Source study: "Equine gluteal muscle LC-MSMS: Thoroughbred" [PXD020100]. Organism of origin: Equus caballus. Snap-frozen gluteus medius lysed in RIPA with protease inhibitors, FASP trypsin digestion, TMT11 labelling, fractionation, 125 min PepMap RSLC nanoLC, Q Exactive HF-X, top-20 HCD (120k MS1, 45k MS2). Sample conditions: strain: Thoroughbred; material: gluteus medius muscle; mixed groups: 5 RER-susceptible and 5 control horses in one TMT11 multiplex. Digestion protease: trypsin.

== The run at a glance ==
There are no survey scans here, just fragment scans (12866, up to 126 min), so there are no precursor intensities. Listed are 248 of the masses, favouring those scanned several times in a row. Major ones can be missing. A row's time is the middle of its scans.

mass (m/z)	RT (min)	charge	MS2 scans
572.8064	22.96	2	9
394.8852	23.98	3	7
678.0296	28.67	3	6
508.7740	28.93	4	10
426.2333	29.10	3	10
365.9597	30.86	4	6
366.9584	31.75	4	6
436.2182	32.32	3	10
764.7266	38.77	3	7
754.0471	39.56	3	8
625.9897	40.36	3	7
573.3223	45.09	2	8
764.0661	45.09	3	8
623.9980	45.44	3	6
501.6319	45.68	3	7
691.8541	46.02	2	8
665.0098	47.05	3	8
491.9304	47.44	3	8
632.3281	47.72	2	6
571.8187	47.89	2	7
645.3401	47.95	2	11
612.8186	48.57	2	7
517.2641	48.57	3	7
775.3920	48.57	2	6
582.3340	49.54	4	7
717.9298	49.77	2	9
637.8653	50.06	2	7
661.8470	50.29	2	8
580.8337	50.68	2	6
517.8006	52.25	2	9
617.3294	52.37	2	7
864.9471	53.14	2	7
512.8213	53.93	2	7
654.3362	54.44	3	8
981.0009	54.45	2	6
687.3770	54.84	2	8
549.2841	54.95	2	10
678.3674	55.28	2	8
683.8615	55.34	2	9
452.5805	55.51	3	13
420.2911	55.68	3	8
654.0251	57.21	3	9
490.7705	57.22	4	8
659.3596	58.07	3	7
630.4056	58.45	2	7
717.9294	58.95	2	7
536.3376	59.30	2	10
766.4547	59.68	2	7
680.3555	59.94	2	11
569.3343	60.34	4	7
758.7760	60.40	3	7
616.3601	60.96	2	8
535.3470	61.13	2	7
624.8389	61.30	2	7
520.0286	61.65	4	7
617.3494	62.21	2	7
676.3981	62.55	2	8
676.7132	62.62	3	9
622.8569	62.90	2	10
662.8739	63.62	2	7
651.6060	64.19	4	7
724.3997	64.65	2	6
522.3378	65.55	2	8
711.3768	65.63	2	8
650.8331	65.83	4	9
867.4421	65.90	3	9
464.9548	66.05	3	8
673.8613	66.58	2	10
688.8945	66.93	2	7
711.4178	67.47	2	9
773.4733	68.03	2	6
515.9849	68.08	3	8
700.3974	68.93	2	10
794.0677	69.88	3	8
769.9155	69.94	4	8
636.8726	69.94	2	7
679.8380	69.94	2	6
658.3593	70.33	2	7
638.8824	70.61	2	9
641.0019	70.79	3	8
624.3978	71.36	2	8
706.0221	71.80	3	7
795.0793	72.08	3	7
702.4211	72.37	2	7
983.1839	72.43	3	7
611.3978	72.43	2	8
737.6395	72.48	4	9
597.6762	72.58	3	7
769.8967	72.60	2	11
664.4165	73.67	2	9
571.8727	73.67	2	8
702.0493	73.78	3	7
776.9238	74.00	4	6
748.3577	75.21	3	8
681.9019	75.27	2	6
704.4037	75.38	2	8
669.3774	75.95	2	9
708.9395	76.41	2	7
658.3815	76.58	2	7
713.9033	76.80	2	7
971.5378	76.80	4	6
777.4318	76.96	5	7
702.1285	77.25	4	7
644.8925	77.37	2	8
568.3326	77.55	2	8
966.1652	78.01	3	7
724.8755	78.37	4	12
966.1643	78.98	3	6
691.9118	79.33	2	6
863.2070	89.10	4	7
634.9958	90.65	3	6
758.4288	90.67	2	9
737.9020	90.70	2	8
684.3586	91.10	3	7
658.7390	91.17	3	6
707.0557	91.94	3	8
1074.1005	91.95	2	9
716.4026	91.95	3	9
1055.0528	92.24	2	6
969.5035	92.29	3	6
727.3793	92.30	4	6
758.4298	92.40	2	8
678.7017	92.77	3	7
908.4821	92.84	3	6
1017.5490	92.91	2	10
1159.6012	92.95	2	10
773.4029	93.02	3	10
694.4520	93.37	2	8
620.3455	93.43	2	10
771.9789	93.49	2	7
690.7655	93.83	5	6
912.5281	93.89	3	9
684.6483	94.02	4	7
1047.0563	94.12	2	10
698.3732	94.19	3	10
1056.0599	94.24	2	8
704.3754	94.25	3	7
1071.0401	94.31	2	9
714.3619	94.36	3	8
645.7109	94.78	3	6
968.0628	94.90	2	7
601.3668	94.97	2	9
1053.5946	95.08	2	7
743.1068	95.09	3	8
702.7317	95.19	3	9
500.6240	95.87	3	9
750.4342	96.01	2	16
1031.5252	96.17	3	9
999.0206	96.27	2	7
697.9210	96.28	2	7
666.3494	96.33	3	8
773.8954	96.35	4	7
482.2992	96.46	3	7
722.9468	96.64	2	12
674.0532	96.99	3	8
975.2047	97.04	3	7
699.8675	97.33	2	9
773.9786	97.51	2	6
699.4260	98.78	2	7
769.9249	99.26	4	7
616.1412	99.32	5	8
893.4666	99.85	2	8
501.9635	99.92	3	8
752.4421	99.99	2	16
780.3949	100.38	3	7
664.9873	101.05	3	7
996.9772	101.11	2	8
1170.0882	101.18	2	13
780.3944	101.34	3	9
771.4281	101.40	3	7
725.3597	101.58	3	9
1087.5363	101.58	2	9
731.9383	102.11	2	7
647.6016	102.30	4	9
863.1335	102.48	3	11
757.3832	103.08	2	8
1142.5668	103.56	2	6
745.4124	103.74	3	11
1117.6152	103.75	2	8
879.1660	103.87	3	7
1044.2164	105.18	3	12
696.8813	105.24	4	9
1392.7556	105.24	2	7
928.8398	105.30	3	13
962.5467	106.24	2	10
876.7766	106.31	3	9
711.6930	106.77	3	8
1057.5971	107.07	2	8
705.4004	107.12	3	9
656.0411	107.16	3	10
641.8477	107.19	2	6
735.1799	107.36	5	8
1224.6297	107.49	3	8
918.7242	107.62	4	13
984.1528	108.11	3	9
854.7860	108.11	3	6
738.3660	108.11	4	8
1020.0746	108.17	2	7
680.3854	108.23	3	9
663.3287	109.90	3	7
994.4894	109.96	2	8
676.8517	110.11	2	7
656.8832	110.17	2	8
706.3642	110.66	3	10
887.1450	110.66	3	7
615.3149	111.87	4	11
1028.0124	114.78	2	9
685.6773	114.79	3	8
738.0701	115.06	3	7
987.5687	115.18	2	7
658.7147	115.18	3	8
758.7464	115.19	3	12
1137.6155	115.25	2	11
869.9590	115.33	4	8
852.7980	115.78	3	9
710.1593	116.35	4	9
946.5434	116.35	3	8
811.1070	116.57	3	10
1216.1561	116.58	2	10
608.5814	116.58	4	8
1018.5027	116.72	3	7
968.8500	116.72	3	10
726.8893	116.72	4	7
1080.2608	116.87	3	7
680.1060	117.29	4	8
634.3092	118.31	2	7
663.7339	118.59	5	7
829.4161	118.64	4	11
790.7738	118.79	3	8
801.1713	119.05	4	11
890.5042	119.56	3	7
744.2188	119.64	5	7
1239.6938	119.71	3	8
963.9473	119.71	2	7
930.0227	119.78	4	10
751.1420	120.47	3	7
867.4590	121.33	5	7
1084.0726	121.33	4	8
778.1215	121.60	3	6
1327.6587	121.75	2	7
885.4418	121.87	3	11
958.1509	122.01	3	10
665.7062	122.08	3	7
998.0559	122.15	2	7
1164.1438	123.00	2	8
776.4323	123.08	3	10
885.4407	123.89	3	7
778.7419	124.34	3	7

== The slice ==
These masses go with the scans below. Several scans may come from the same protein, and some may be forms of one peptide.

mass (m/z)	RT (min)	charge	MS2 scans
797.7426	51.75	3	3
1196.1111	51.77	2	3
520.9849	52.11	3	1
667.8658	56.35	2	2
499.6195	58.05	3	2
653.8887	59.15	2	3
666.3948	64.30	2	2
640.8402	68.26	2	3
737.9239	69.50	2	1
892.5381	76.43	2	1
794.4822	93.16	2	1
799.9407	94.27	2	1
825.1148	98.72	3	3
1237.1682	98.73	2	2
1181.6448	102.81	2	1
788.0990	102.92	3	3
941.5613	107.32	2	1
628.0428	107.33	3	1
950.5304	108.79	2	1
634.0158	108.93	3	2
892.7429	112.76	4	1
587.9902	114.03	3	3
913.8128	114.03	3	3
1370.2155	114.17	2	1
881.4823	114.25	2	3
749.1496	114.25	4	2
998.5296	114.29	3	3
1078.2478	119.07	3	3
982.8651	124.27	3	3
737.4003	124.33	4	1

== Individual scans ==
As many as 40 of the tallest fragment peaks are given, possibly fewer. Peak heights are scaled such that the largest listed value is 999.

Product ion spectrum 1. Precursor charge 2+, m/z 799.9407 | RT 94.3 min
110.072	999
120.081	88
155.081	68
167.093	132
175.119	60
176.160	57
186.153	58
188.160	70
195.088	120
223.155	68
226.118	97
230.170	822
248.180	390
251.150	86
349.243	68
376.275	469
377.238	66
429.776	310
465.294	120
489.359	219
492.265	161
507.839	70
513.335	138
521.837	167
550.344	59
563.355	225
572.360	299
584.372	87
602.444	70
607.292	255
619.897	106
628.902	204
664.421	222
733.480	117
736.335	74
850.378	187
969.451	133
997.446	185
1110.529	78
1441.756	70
ID: (+229.16)-FDDENFILK(+229.16)
Conf.: high
From: Peptidyl-prolyl cis-trans isomerase (PPIA, F6X6A6)
Interpreted peaks:
F immonium 120.081
tag ion 230.170
a1 349.243
y1 376.275
b1 377.238
y2 489.359
b2 492.265
y3 602.444
b3 607.292
b4 736.335
b5 850.378
a6 969.451
b6 997.446
b7 1110.529

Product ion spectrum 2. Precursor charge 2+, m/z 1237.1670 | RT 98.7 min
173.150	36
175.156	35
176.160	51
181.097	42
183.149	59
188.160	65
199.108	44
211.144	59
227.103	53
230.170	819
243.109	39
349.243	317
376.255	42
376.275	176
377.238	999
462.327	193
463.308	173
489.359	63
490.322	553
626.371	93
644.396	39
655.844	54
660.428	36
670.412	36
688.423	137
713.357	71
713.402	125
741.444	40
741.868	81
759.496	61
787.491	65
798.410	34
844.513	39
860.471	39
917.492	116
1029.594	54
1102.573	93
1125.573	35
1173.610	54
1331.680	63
ID: (+229.16)-FLPTVGGQLGTAGQGFSYSK(+229.16)
Conf.: high
From: Myozenin 1 (MYOZ1, F6YGN8)
Interpreted peaks:
int. PT-18 181.097
int. LP-28 183.149
int. PT 199.108
int. LP 211.144
tag ion 230.170
int. GGQ 243.109
a1 349.243
y1 376.275
b1 377.238
a2 462.327
y2 463.308
b2 490.322
y3 626.371
a4 660.428
b4-18 670.412
b4 688.423
y4 713.402
a5 759.496
b5 787.491
b6 844.513
y5 860.471
y6 917.492
b8 1029.594
y8 1102.573
y9 1173.610
y11 1331.680

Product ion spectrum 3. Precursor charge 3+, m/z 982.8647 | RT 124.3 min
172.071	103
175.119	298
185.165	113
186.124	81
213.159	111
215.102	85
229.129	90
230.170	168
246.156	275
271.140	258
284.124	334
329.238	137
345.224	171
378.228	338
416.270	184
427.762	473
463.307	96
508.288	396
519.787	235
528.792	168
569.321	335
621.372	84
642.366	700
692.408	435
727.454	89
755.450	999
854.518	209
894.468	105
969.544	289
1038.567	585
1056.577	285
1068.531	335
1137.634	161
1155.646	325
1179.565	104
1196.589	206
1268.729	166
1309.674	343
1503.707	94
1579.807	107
ID: (+229.16)-VSPEIVDSVIVGNVLQSSSDAIYVAR
Conf.: high
From: Mitochondrial 3-ketoacyl-CoA thiolase-like protein (ACAA2, K9K2H8)
Interpreted peaks:
int. GN 172.071
y1 175.119
int. IV-28 185.165
int. IV 213.159
int. VD 215.102
y2-17 229.129
tag ion 230.170
y2 246.156
int. VGN 271.140
b1 329.238
y3 345.224
b2 416.270
y4 508.288
y5 621.372
b4 642.366
y6 692.408
a5 727.454
b5 755.450
b6 854.518
y8 894.468
b7 969.544
b8-18 1038.567
b8 1056.577
y10 1068.531
b9-18 1137.634
b9 1155.646
y11-17 1179.565
y11 1196.589
b10 1268.729
y12 1309.674
y15 1579.807

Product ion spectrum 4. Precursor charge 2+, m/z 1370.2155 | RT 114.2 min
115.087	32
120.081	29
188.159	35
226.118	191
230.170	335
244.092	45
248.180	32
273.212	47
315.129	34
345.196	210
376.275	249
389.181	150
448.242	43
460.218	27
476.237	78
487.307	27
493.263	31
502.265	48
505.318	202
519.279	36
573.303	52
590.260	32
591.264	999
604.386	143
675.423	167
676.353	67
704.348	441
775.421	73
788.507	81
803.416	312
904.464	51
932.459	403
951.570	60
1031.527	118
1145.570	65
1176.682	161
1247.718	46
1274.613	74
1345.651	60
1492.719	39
ID: (+229.16)-DMDLVEVNEAFAPQYLAVEK(+229.16)
Conf.: high
From: Mitochondrial 3-ketoacyl-CoA thiolase-like protein (ACAA2, K9K2H8)
Interpreted peaks:
F immonium 120.081
int. PQ 226.118
tag ion 230.170
int. NE 244.092
int. NEA 315.129
b1 345.196
y1 376.275
int. PQY 389.181
a2 448.242
int. APQY 460.218
b2 476.237
y2-18 487.307
int. PQYL 502.265
y2 505.318
int. PQYLA 573.303
b3 591.264
y3 604.386
y4 675.423
a4 676.353
b4 704.348
a5 775.421
y5 788.507
b5 803.416
a6 904.464
b6 932.459
y6 951.570
b7 1031.527
b8 1145.570
y8 1176.682
y9 1247.718
b9 1274.613
b10 1345.651
b11 1492.719

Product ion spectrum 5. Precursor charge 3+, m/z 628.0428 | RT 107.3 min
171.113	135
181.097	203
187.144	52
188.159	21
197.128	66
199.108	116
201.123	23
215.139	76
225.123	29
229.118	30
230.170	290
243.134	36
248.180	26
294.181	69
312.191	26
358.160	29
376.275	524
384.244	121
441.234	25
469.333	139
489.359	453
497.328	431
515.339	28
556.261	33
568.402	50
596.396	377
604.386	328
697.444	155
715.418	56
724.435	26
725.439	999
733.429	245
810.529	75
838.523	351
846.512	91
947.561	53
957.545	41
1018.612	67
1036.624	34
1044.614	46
ID: (+229.16)-VGIPELIVQVRHHR
Conf.: fairly high
From: Anoctamin (ANO8, F7CPA2)
Interpreted peaks:
y3^2 225.123
tag ion 230.170
a4 568.402
b4 596.396
a5 697.444
b5 725.439
a6 810.529
b6 838.523
y8 1044.614

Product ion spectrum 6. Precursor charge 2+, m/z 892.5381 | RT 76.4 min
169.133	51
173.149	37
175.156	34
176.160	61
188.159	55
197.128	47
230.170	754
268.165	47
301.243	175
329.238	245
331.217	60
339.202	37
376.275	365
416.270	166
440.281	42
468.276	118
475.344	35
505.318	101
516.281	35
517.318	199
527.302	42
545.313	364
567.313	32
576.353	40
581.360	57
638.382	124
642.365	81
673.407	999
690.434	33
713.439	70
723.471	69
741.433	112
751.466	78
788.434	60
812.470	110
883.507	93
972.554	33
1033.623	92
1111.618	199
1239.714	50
ID: (+229.16)-THLGLPVFNTVK(+229.16)
Conf.: high
From: Mitochondrial succinyl-CoA ligase (GDP-forming) subunit alpha-like protein (K9K3M7)
Interpreted peaks:
int. PV-28 169.133
int. PV 197.128
tag ion 230.170
int. GLP 268.165
b1 331.217
y1 376.275
a2 440.281
b2 468.276
y2 475.344
y7^2 517.318
b3 581.360
b4 638.382
y4-17 673.407
y4 690.434
a5 723.471
b5 751.466
y7 1033.623
Apparently also in the isolation window: (+229.16)-VSEPVAALDPAEK(+229.16) (2+), giving b2 416.270, y2 505.318, b3 545.313, y3 576.353, b4 642.365, b5 741.433, y5 788.434, b6 812.470, b7 883.507, y7 972.554, b9 1111.618, y10 1239.714

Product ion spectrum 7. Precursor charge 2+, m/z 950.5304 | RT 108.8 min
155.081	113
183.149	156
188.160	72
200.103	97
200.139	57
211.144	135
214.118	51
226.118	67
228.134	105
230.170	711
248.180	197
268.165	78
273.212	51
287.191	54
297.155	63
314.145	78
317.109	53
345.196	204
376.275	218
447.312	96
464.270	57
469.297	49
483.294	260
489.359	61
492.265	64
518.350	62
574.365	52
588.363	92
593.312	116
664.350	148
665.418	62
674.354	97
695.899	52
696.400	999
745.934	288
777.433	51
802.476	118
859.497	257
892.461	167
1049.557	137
ID: (+229.16)-DFTAIDLTEFAAK(+229.16)
Conf.: fairly high
From: Mitochondrial 3-ketoacyl-CoA thiolase-like protein (ACAA2, K9K2H8)
Interpreted peaks:
tag ion 230.170
b1 345.196
y1 376.275
y2 447.312
a2 464.270
b2 492.265
y3 518.350
b3 593.312
b4 664.350
y4 665.418
b5 777.433
b6 892.461

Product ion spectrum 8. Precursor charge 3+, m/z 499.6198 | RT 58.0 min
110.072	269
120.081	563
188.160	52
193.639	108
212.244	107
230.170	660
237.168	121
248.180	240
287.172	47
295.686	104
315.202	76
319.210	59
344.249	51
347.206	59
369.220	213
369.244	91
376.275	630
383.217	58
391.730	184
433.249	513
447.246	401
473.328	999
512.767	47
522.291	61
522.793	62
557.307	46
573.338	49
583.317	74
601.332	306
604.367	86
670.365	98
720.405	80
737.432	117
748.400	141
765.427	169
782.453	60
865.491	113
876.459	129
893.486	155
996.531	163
ID: (+229.16)-RMTFQMPK(+229.16)
Conf.: high
From: Myozenin 1 (MYOZ1, F6YGN8)
Interpreted peaks:
F immonium 120.081
b1^2 193.639
tag ion 230.170
y2^2 237.168
y1 376.275
b4^2 383.217
b5^2 447.246
y2 473.328
b6^2 512.767
b3-17 601.332
y3 604.367
a4 737.432
b4-17 748.400
b4 765.427
a5 865.491
b5-17 876.459
b5 893.486

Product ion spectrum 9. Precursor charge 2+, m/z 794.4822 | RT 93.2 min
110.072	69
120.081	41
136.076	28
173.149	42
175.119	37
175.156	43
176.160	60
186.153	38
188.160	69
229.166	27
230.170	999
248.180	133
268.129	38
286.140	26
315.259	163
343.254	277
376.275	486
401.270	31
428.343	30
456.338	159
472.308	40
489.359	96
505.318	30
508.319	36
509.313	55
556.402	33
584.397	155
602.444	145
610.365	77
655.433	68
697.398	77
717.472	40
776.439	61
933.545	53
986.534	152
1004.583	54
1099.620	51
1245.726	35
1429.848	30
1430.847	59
ID: (+229.16)-LLQASEDLLK(+229.16)
Conf.: high
From: Nucleoside diphosphate kinase (NME2, A0A9L0SKQ6)
Interpreted peaks:
tag ion 230.170
a1 315.259
b1 343.254
y1 376.275
a2 428.343
b2 456.338
y2 489.359
a3 556.402
b3 584.397
y3 602.444
b4 655.433
y4 717.472
y6 933.545
b7 986.534
y7 1004.583
b8 1099.620
y9 1245.726

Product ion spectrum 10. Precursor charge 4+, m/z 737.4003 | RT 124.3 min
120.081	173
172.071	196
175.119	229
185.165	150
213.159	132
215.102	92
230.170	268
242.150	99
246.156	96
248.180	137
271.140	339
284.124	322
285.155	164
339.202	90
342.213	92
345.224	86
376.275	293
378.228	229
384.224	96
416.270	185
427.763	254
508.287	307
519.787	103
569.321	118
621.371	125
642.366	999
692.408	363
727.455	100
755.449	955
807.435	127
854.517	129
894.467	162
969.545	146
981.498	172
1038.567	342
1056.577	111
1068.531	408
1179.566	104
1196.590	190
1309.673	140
Same neutral mass as scan 3, at another charge and at about the same time. Shared peaks include scan 3's y3, y4, y5, y6, y8, y10, y11 and y12.
ID: (+229.16)-VSPEIVDSVIVGNVLQSSSDAIYVAR
Conf.: high
From: Mitochondrial 3-ketoacyl-CoA thiolase-like protein (ACAA2, K9K2H8)
Interpreted peaks:
int. GN 172.071
y1 175.119
int. IV-28 185.165
int. IV 213.159
int. VD 215.102
tag ion 230.170
int. LQ 242.150
y2 246.156
int. VGN 271.140
y3 345.224
int. IVGN 384.224
b2 416.270
y4 508.287
y5 621.371
b4 642.366
y6 692.408
a5 727.455
b5 755.449
y7 807.435
b6 854.517
y8 894.467
b7 969.545
y9 981.498
b8-18 1038.567
b8 1056.577
y10 1068.531
y11-17 1179.566
y11 1196.590
y12 1309.673

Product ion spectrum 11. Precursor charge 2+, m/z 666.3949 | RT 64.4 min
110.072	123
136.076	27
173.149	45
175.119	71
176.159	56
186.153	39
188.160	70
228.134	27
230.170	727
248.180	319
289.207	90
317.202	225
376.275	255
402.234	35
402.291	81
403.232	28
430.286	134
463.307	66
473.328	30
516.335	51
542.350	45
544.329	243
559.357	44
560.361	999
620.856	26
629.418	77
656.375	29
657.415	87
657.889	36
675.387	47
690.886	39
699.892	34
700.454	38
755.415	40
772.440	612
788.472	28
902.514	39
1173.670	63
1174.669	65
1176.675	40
ID: (+229.16)-SLNLDPSK(+229.16)
Conf.: high
From: Mitochondrial 3-ketoacyl-CoA thiolase-like protein (ACAA2, K9K2H8)
Interpreted peaks:
int. LN 228.134
tag ion 230.170
a1 289.207
b1 317.202
y1 376.275
a2 402.291
b2 430.286
y2 463.307
a3 516.335
y3-18 542.350
b3 544.329
y3 560.361
a4 629.418
b4 657.415
parent-17^2 657.889
y4 675.387
b5-17 755.415
b5 772.440
y5 788.472
y6 902.514

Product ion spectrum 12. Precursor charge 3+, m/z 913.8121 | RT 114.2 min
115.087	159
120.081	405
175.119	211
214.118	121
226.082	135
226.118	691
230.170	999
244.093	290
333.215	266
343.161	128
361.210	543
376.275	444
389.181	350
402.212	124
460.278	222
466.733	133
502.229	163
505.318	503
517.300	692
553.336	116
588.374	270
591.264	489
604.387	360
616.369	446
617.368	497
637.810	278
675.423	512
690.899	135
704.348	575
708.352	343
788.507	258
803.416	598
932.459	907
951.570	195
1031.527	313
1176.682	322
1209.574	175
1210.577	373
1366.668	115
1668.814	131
The same neutral mass as scan 4, at another charge and at about the same time. Recurring here: scan 4's b7, y1, y2, y3, y4, y5, y6 and y8.
ID: (+229.16)-DMDLVEVNEAFAPQYLAVEK(+229.16)
Conf.: high
From: Mitochondrial 3-ketoacyl-CoA thiolase-like protein (ACAA2, K9K2H8)
Interpreted peaks:
F immonium 120.081
int. VN 214.118
int. NE-18 226.082
int. PQ 226.118
tag ion 230.170
int. NE 244.093
int. EVN 343.161
y1 376.275
int. PQY 389.181
y2 505.318
b3 591.264
y3 604.387
y4 675.423
b4 704.348
y5 788.507
b5 803.416
b6 932.459
y6 951.570
b7 1031.527
y8 1176.682
Apparently also in the isolation window: (+229.16)-MVGVPAAFDMMLTGR (2+), giving y1 175.119, b2 460.278, b3 517.300, b4 616.369, y6 708.352, y11 1209.574

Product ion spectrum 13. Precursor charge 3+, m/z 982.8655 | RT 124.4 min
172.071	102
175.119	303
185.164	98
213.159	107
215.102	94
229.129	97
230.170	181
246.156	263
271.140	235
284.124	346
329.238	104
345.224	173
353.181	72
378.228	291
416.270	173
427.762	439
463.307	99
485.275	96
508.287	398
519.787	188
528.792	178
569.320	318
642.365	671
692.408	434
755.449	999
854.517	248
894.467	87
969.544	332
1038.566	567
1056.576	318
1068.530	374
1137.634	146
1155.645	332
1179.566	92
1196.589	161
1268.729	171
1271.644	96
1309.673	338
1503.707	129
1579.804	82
Same precursor as scan 3 and at about the same time. The peaks in common include that scan's y3, y4, y6, y8, y10, y11, y12 and y15.
ID: (+229.16)-VSPEIVDSVIVGNVLQSSSDAIYVAR
Conf.: high
From: Mitochondrial 3-ketoacyl-CoA thiolase-like protein (ACAA2, K9K2H8)
Interpreted peaks:
int. GN 172.071
y1 175.119
int. IV-28 185.164
int. IV 213.159
int. VD 215.102
y2-17 229.129
tag ion 230.170
y2 246.156
int. VGN 271.140
b1 329.238
y3 345.224
b2 416.270
y4 508.287
b4 642.365
y6 692.408
b5 755.449
b6 854.517
y8 894.467
b7 969.544
b8-18 1038.566
b8 1056.576
y10 1068.530
b9-18 1137.634
b9 1155.645
y11-17 1179.566
y11 1196.589
b10 1268.729
y12 1309.673
y15 1579.804

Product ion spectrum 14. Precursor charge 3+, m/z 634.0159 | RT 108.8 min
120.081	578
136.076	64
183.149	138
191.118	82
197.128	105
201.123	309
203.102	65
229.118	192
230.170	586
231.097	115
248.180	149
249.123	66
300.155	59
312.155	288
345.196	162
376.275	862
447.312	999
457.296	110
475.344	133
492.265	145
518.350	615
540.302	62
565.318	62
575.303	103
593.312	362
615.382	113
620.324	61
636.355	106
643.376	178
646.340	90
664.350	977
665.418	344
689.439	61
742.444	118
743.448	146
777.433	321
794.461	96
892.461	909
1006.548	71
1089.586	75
The same neutral mass as scan 7, at another charge and at about the same time. Shared peaks include that scan's b3, b4, b5, b6, y1, y2, y3 and y4.
ID: (+229.16)-DFTAIDLTEFAAK(+229.16)
Conf.: high
From: Mitochondrial 3-ketoacyl-CoA thiolase-like protein (ACAA2, K9K2H8)
Interpreted peaks:
F immonium 120.081
int. ID-28 201.123
int. TE-28 203.102
int. ID 229.118
tag ion 230.170
int. TE 231.097
int. FT 249.123
int. AID 300.155
b1 345.196
y1 376.275
y2 447.312
b2 492.265
y3 518.350
a3 565.318
b3-18 575.303
b3 593.312
a4 636.355
b4-18 646.340
b4 664.350
y4 665.418
b5 777.433
y5 794.461
b6 892.461
Apparently also in the isolation window: (+229.16)-GIGWVPIGSLDVVK(+229.16) (3+), giving b3 457.296, y2 475.344, b4 643.376, y4 689.439, b5 742.444

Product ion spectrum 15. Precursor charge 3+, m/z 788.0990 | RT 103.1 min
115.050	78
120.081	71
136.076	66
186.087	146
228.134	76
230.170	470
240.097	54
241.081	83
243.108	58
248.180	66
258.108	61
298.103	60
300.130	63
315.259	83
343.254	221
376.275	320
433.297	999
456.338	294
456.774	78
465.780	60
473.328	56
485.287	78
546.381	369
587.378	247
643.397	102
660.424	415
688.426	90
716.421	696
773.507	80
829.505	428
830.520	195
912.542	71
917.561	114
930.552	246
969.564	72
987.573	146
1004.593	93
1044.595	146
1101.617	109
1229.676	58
ID: (+229.16)-LIMELTGGGQESSGLNLGK(+229.16)
Conf.: high
From: Myozenin 1 (MYOZ1, F6YGN8)
Interpreted peaks:
int. GG 115.050
int. GQ 186.087
int. LN 228.134
tag ion 230.170
int. QE-18 240.097
int. GGQ 243.108
int. QE 258.108
int. GGGQ 300.130
a1 315.259
b1 343.254
y1 376.275
y2 433.297
b2 456.338
y3 546.381
b3 587.378
y4-17 643.397
y4 660.424
a4 688.426
b4 716.421
y5 773.507
b5 829.505
b6-18 912.542
y7 917.561
b6 930.552
b7-18 969.564
b7 987.573
y8 1004.593
b8 1044.595
b9 1101.617
b10 1229.676

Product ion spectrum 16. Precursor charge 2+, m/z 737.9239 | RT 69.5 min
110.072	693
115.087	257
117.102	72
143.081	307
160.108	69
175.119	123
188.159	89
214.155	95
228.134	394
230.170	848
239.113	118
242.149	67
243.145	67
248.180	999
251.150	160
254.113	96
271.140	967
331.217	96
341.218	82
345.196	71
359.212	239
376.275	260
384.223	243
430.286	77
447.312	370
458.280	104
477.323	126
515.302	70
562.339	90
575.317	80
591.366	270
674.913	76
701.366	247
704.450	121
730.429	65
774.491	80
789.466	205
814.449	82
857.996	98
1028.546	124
ID: (+229.16)-EVGADLVDAK(+229.16)
Conf.: high
From: AMP deaminase (AMPD1, A0A9L0TJD4)
Interpreted peaks:
int. VGA 228.134
tag ion 230.170
a1 331.217
b1 359.212
y1 376.275
a2 430.286
y2 447.312
b2 458.280
b3 515.302
y3 562.339
b5 701.366
y5 774.491
b6 814.449
b8 1028.546

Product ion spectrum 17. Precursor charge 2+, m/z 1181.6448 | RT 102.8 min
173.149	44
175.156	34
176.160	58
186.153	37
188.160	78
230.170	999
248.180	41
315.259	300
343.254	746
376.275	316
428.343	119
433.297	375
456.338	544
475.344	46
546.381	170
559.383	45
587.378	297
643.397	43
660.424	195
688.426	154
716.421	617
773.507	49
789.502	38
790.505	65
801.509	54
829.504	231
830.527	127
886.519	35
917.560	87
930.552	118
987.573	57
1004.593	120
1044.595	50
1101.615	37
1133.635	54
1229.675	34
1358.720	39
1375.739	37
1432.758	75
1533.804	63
Same neutral mass as scan 15, in a different charge state and at about the same time. Shared peaks include that scan's b10, y1, y2, y3, y4, y5, y7 and y8.
ID: (+229.16)-LIMELTGGGQESSGLNLGK(+229.16)
Conf.: high
From: Myozenin 1 (MYOZ1, F6YGN8)
Interpreted peaks:
tag ion 230.170
a1 315.259
b1 343.254
y1 376.275
a2 428.343
y2 433.297
b2 456.338
y3 546.381
a3 559.383
b3 587.378
y4-17 643.397
y4 660.424
a4 688.426
b4 716.421
y5 773.507
a5 801.509
b5 829.504
y6 830.527
y7 917.560
b6 930.552
b7 987.573
y8 1004.593
b8 1044.595
b9 1101.615
y9 1133.635
b10 1229.675
b11 1358.720
y12 1375.739
y13 1432.758
y14 1533.804

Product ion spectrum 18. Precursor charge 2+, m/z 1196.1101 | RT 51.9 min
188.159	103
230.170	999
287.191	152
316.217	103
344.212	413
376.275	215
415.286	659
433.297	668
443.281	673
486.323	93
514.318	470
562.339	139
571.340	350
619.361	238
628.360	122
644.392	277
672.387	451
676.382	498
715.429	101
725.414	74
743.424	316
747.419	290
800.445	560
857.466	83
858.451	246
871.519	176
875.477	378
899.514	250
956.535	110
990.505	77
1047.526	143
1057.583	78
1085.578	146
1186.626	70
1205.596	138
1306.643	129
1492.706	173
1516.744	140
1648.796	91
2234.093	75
ID: (+229.16)-GGVAGTAGVGETGTGDQAGGEGK(+229.16)
Conf.: high
From: Myozenin 1 (MYOZ1, F6YGN8)
Interpreted peaks:
tag ion 230.170
b1 287.191
a2 316.217
b2 344.212
y1 376.275
a3 415.286
y2 433.297
b3 443.281
a4 486.323
b4 514.318
y3 562.339
b5 571.340
y4 619.361
a6 644.392
b6 672.387
y5 676.382
a7 715.429
b7-18 725.414
b7 743.424
y6 747.419
b8 800.445
y7-18 857.466
y7-17 858.451
a9 871.519
y7 875.477
b9 899.514
b10 956.535
y8 990.505
y9 1047.526
a11 1057.583
b11 1085.578
b12 1186.626
y11 1205.596
y12 1306.643
y14 1492.706
b16 1516.744
y16 1648.796

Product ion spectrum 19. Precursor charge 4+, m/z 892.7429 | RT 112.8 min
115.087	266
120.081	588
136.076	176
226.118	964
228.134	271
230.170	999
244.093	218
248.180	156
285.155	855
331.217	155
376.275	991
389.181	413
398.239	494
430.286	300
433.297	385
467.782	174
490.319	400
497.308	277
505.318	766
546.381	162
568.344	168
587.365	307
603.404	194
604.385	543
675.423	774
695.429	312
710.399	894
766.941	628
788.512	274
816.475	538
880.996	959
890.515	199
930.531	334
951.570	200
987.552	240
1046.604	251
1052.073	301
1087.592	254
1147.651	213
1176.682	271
Compared with scan 4, this peptide measures about 828.53 Da heavier. Shared peaks include that scan's y1, y2, y3, y4, y5, y6 and y8.
ID: (+229.16)-TGLSLK(+229.16)DMDLVEVNEAFAPQYLAVEK(+229.16)
Conf.: high
From: Mitochondrial 3-ketoacyl-CoA thiolase-like protein (ACAA2, K9K2H8)
Interpreted peaks:
F immonium 120.081
Y immonium 136.076
int. PQ 226.118
tag ion 230.170
int. NE 244.093
b1 331.217
y1 376.275
int. PQY 389.181
y2 505.318
b7^2 587.365
y3 604.385
y4 675.423
b9^2 710.399
b10^2 766.941
y5 788.512
b11^2 816.475
b12^2 880.996
b13^2 930.531
y6 951.570
b14^2 987.552
b15^2 1052.073
b16^2 1087.592
y8 1176.682

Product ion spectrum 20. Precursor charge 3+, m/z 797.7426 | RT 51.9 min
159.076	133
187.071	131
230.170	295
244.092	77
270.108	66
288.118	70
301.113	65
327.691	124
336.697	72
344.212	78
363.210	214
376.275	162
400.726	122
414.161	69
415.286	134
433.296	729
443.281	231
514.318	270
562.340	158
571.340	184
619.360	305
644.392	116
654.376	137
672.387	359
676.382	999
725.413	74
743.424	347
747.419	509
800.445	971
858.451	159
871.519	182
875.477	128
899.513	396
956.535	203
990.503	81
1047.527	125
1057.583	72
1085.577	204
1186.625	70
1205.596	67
Same neutral mass as scan 18, at another charge and at about the same time. The peaks in common include scan 18's y3, y4, y5, y6, y7, y8, y9 and y11.
ID: (+229.16)-GGVAGTAGVGETGTGDQAGGEGK(+229.16)
Conf.: high
From: Myozenin 1 (MYOZ1, F6YGN8)
Interpreted peaks:
int. GT 159.076
int. GE 187.071
tag ion 230.170
int. DQ 244.092
int. GET-18 270.108
int. GET 288.118
int. GDQ 301.113
b2 344.212
y1 376.275
a3 415.286
y2 433.296
b3 443.281
b4 514.318
y3 562.340
b5 571.340
y4 619.360
a6 644.392
b6-18 654.376
b6 672.387
y5 676.382
b7-18 725.413
b7 743.424
y6 747.419
b8 800.445
y7-17 858.451
a9 871.519
y7 875.477
b9 899.513
b10 956.535
y8 990.503
y9 1047.527
a11 1057.583
b11 1085.577
b12 1186.625
y11 1205.596

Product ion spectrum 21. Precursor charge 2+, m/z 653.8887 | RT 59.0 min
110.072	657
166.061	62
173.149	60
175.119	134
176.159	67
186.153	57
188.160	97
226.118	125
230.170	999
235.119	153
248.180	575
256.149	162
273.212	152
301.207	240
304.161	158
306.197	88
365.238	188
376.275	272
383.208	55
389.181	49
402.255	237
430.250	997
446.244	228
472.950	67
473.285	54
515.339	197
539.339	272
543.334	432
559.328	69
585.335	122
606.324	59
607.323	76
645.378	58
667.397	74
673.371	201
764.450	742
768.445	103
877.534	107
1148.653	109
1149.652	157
ID: (+229.16)-AELPQYK(+229.16)
Conf.: high
From: Myozenin 1 (MYOZ1, F6YGN8)
Interpreted peaks:
int. PQ 226.118
tag ion 230.170
a1 273.212
b1 301.207
y1 376.275
int. PQY 389.181
a2 402.255
b2 430.250
a3 515.339
y2 539.339
b3 543.334
parent-17^2 645.378
y3 667.397
y4 764.450
b5 768.445
y5 877.534

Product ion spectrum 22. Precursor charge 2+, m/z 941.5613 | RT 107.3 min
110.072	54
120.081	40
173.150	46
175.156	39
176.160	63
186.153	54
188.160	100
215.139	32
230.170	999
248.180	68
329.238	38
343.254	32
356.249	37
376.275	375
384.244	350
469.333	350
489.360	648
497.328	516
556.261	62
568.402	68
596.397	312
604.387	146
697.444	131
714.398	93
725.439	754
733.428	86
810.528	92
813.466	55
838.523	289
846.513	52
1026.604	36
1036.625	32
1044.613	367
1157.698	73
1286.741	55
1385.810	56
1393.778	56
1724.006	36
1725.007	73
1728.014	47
The same neutral mass as scan 5, at another charge and at about the same time. Recurring here: scan 5's b4, b5, b6 and y8.
ID: (+229.16)-VGIPELIVQVRHHR
Conf.: fairly high
From: Anoctamin (ANO8, F7CPA2)
Interpreted peaks:
H immonium 110.072
tag ion 230.170
b1 329.238
a4 568.402
b4 596.397
a5 697.444
b5 725.439
a6 810.528
b6 838.523
y8 1044.613
y9 1157.698
y10 1286.741

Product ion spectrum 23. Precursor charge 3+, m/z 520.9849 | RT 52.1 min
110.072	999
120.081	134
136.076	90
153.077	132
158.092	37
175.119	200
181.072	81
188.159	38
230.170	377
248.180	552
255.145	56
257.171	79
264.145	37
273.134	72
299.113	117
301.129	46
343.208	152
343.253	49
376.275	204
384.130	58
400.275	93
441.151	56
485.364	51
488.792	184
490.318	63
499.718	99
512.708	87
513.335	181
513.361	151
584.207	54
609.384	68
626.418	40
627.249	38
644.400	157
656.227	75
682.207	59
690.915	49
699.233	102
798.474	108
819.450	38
ID: (+229.16)-IGIMPGHIHK(+229.16)
Conf.: high
From: Mitochondrial succinyl-CoA ligase (GDP-forming) subunit alpha-like protein (K9K3M7)
Interpreted peaks:
H immonium 110.072
tag ion 230.170
y2^2 257.171
b1 343.253
y1 376.275
b2 400.275
a3 485.364
y2 513.335
b3 513.361
y3 626.418
b4 644.400
b6 798.474

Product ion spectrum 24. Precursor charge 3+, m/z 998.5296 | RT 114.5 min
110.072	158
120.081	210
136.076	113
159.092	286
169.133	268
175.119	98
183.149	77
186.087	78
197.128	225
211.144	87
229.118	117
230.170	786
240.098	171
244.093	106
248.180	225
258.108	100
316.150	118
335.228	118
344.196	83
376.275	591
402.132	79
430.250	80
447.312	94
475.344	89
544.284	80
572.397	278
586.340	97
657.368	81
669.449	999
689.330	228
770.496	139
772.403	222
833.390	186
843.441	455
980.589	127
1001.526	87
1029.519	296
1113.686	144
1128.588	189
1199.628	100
ID: (+229.16)-NIEGEAWVANEQFYPVFTPPVK(+229.16)
Conf.: high
From: AMP deaminase (AMPD1, A0A9L0TJD4)
Interpreted peaks:
F immonium 120.081
Y immonium 136.076
W immonium 159.092
int. PV-28 169.133
int. AN 186.087
int. PV 197.128
tag ion 230.170
int. EQ-18 240.098
int. NE 244.093
int. EQ 258.108
y4^2 335.228
int. PVF 344.196
y1 376.275
y2 475.344
y3 572.397
b3 586.340
y4 669.449
y5 770.496
b5 772.403
b6 843.441
a7 1001.526
b7 1029.519
y8 1113.686
b8 1128.588
b9 1199.628

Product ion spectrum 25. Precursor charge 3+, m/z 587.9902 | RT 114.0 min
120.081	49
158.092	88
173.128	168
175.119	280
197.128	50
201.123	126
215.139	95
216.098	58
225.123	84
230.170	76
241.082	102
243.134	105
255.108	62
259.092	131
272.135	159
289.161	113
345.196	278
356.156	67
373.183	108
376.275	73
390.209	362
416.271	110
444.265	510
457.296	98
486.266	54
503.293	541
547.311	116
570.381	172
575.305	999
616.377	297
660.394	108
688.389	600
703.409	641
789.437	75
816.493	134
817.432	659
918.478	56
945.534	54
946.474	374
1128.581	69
ID: (+229.16)-DVMLEELSLLTNR
Conf.: high
From: Myozenin 1 (MYOZ1, F6YGN8)
Interpreted peaks:
y1-17 158.092
int. LS-28 173.128
y1 175.119
int. LT-18 197.128
int. LS 201.123
int. LT 215.139
int. TN 216.098
int. LE-18 225.123
tag ion 230.170
int. EE-18 241.082
int. LE 243.134
int. EE 259.092
y2-17 272.135
y2 289.161
b1 345.196
y3-17 373.183
y3 390.209
a2 416.271
b2 444.265
y4-17 486.266
y4 503.293
a3 547.311
b3 575.305
y5 616.377
a4 660.394
b4 688.389
y6 703.409
a5 789.437
y7 816.493
b5 817.432
a6 918.478
y8 945.534
b6 946.474
b8-18 1128.581

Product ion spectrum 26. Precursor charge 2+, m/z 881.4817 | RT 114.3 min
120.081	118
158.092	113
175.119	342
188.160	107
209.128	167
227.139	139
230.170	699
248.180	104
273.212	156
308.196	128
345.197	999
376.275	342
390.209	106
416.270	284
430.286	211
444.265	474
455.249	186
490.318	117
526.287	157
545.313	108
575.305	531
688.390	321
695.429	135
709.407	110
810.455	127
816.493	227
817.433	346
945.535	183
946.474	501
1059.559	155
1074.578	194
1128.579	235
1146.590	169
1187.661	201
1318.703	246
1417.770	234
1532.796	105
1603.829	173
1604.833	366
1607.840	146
The same neutral mass as scan 25, in a different charge state and at about the same time. Recurring here: scan 25's b3, b4, b5, b6, y1, y3, y7 and y8.
ID: (+229.16)-DVMLEELSLLTNR
Conf.: high
From: Myozenin 1 (MYOZ1, F6YGN8)
Interpreted peaks:
y1-17 158.092
y1 175.119
tag ion 230.170
b1 345.197
y3 390.209
a2 416.270
b2 444.265
b3 575.305
b4 688.390
y7 816.493
b5 817.433
y8 945.535
b6 946.474
b7 1059.559
y9 1074.578
b8-18 1128.579
b8 1146.590
y10 1187.661
y11 1318.703
y12 1417.770

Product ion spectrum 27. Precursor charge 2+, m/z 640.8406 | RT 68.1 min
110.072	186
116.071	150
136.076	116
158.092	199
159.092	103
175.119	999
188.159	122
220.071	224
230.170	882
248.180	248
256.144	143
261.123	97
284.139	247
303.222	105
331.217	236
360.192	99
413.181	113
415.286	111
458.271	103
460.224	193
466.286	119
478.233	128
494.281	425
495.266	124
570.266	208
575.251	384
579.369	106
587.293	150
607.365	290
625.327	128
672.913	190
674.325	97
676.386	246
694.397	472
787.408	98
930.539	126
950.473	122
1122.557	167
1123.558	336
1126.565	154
ID: (+229.16)-TYISPWER
Conf.: high
From: Myozenin 1 (MYOZ1, F6YGN8)
Interpreted peaks:
Y immonium 136.076
y1-17 158.092
W immonium 159.092
y1 175.119
tag ion 230.170
int. PW-28 256.144
int. PW 284.139
a1 303.222
b1 331.217
int. PWE 413.181
a2 466.286
b2 494.281
y4-17 570.266
a3 579.369
y4 587.293
b3 607.365
y5 674.325
b4-18 676.386
b4 694.397
y6 787.408
y7 950.473

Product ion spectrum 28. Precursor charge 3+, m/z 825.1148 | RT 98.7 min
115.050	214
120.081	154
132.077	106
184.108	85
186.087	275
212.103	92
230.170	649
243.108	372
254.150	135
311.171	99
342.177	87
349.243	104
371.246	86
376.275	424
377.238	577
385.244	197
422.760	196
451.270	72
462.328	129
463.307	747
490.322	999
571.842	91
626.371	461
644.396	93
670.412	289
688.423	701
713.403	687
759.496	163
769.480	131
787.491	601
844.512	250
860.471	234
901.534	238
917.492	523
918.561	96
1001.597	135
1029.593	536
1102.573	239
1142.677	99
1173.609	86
Same neutral mass as scan 2, in a different charge state and at about the same time. Shared peaks include that scan's y1, y2, y3, y4, y5, y6, y8 and y9.
ID: (+229.16)-FLPTVGGQLGTAGQGFSYSK(+229.16)
Conf.: high
From: Myozenin 1 (MYOZ1, F6YGN8)
Interpreted peaks:
int. GG 115.050
F immonium 120.081
int. GQ 186.087
tag ion 230.170
int. GGQ 243.108
int. VGGQ 342.177
a1 349.243
y1 376.275
b1 377.238
a2 462.328
y2 463.307
b2 490.322
y3 626.371
b4-18 670.412
b4 688.423
y4 713.403
a5 759.496
b5-18 769.480
b5 787.491
b6 844.512
y5 860.471
b7 901.534
y6 917.492
a8 1001.597
b8 1029.593
y8 1102.573
b9 1142.677
y9 1173.609

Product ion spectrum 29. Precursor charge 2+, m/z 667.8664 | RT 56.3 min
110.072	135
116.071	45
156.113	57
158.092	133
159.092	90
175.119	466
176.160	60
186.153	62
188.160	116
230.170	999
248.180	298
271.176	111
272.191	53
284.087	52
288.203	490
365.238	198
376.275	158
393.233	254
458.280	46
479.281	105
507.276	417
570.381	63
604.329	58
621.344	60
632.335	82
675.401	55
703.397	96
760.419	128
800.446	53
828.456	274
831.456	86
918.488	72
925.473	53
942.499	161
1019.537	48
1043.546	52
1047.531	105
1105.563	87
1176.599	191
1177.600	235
ID: (+229.16)-YNPVGASELR
Conf.: high
From: AMP deaminase (AMPD1, A0A9L0TJD4)
Interpreted peaks:
y1-17 158.092
y1 175.119
tag ion 230.170
y2-17 271.176
y2 288.203
a1 365.238
b1 393.233
a2 479.281
b2 507.276
b3 604.329
y6 632.335
a4 675.401
b4 703.397
b5 760.419
y8 828.456
b6 831.456
b7 918.488
y9-17 925.473
y9 942.499
a8 1019.537
b8 1047.531

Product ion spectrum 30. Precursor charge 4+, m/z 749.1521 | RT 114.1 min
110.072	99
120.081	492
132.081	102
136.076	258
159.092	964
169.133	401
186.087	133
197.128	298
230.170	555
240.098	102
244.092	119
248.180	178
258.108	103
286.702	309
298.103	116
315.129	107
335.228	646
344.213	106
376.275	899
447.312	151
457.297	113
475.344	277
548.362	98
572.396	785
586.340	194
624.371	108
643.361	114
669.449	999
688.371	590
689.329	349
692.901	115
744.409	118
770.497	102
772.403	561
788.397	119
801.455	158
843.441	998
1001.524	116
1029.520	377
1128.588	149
The same neutral mass as scan 24, at another charge and at about the same time. Recurring here: that scan's b7, b8, y1, y2, y3, y4, y4^2 and y5.
ID: (+229.16)-NIEGEAWVANEQFYPVFTPPVK(+229.16)
Conf.: fairly high
From: AMP deaminase (AMPD1, A0A9L0TJD4)
Interpreted peaks:
F immonium 120.081
Y immonium 136.076
W immonium 159.092
int. PV-28 169.133
int. AN 186.087
int. PV 197.128
tag ion 230.170
int. EQ-18 240.098
int. NE 244.092
int. EQ 258.108
y3^2 286.702
int. ANE 315.129
y4^2 335.228
b1 344.213
y1 376.275
b2 457.297
y2 475.344
y3 572.396
b3 586.340
b4 643.361
y4 669.449
a5 744.409
y5 770.497
b5 772.403
b6 843.441
a7 1001.524
b7 1029.520
b8 1128.588

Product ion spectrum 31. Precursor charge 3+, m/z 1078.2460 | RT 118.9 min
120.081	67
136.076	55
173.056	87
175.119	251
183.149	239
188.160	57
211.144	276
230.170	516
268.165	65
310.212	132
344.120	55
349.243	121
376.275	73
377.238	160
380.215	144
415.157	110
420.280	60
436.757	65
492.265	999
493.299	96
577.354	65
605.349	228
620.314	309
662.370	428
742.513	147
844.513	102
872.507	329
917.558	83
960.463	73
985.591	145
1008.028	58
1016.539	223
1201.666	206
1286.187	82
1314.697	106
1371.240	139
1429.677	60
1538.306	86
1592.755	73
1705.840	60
ID: (+229.16)-FDLGPLLSEPLVLYNQNLSNRPSFNR
Conf.: fairly high
From: Myozenin 1 (MYOZ1, F6YGN8)
Interpreted peaks:
F immonium 120.081
Y immonium 136.076
y1 175.119
int. PL-28 183.149
int. PL 211.144
tag ion 230.170
int. LGP 268.165
int. PLV 310.212
a1 349.243
b1 377.238
b2 492.265
a3 577.354
b3 605.349
y5 620.314
b4 662.370
a6 844.513
b6 872.507
y8-17 960.463
b7 985.591
y17-17^2 1008.028
y17^2 1016.539
b9 1201.666
y22^2 1286.187
y23^2 1314.697
y24^2 1371.240
y13-17 1592.755
y14-17 1705.840

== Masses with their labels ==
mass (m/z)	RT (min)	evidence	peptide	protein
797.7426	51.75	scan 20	(+229.16)-GGVAGTAGVGETGTGDQAGGEGK(+229.16)	MYOZ1
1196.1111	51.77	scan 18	(+229.16)-GGVAGTAGVGETGTGDQAGGEGK(+229.16)	MYOZ1
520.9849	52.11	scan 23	(+229.16)-IGIMPGHIHK(+229.16)	Mitochondrial succinyl-CoA ligase (GDP-forming) subunit alpha-like protein (K9K3M7)
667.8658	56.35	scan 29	(+229.16)-YNPVGASELR	AMPD1
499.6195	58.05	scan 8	(+229.16)-RMTFQMPK(+229.16)	MYOZ1
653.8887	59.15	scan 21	(+229.16)-AELPQYK(+229.16)	MYOZ1
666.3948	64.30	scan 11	(+229.16)-SLNLDPSK(+229.16)	ACAA2
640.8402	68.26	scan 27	(+229.16)-TYISPWER	MYOZ1
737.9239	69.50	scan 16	(+229.16)-EVGADLVDAK(+229.16)	AMPD1
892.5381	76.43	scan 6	(+229.16)-THLGLPVFNTVK(+229.16)	Mitochondrial succinyl-CoA ligase (GDP-forming) subunit alpha-like protein (K9K3M7)
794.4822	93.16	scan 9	(+229.16)-LLQASEDLLK(+229.16)	NME2
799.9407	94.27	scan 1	(+229.16)-FDDENFILK(+229.16)	PPIA
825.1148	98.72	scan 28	(+229.16)-FLPTVGGQLGTAGQGFSYSK(+229.16)	MYOZ1
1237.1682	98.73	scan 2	(+229.16)-FLPTVGGQLGTAGQGFSYSK(+229.16)	MYOZ1
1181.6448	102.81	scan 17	(+229.16)-LIMELTGGGQESSGLNLGK(+229.16)	MYOZ1
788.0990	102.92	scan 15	(+229.16)-LIMELTGGGQESSGLNLGK(+229.16)	MYOZ1
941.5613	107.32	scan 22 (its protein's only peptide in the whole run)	(+229.16)-VGIPELIVQVRHHR	ANO8 (rests on one peptide)
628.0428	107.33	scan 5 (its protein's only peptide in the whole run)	(+229.16)-VGIPELIVQVRHHR	ANO8 (rests on one peptide)
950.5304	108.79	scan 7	(+229.16)-DFTAIDLTEFAAK(+229.16)	ACAA2
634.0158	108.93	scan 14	(+229.16)-DFTAIDLTEFAAK(+229.16)	ACAA2
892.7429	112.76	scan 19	(+229.16)-TGLSLK(+229.16)DMDLVEVNEAFAPQYLAVEK(+229.16)	ACAA2
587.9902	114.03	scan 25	(+229.16)-DVMLEELSLLTNR	MYOZ1
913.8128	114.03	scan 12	(+229.16)-DMDLVEVNEAFAPQYLAVEK(+229.16)	ACAA2
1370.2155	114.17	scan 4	(+229.16)-DMDLVEVNEAFAPQYLAVEK(+229.16)	ACAA2
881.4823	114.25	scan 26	(+229.16)-DVMLEELSLLTNR	MYOZ1
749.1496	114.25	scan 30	(+229.16)-NIEGEAWVANEQFYPVFTPPVK(+229.16)	AMPD1
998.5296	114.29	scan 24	(+229.16)-NIEGEAWVANEQFYPVFTPPVK(+229.16)	AMPD1
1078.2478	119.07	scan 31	(+229.16)-FDLGPLLSEPLVLYNQNLSNRPSFNR	MYOZ1
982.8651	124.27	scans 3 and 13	(+229.16)-VSPEIVDSVIVGNVLQSSSDAIYVAR	ACAA2
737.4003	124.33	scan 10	(+229.16)-VSPEIVDSVIVGNVLQSSSDAIYVAR	ACAA2

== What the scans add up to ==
- Scans 2, 8, 15, 17, 18, 20, 21, 25, 26, 27, 28 and 31: 8 peptides of Myozenin 1 (MYOZ1, F6YGN8). These scans cover residues 18-36, 43-55, 90-109, 143-165, 172-179, 202-208 and 226-259 of its 288 residues.
- Scans 3, 4, 7, 10, 11, 12, 13, 14 and 19: 5 peptides of Mitochondrial 3-ketoacyl-CoA thiolase-like protein (ACAA2, K9K2H8). These scans cover residues 26-38, 46-71 and 307-340 of its 397 residues.
- Scans 6 and 23: 2 peptides of Mitochondrial succinyl-CoA ligase (GDP-forming) subunit alpha-like protein (K9K3M7). These scans cover residues 54-65 and 143-152 of its 306 residues.
- Scans 16, 24, 29 and 30: 3 peptides of AMP deaminase (AMPD1, A0A9L0TJD4). These scans cover residues 168-189, 379-388 and 409-418 of its 747 residues.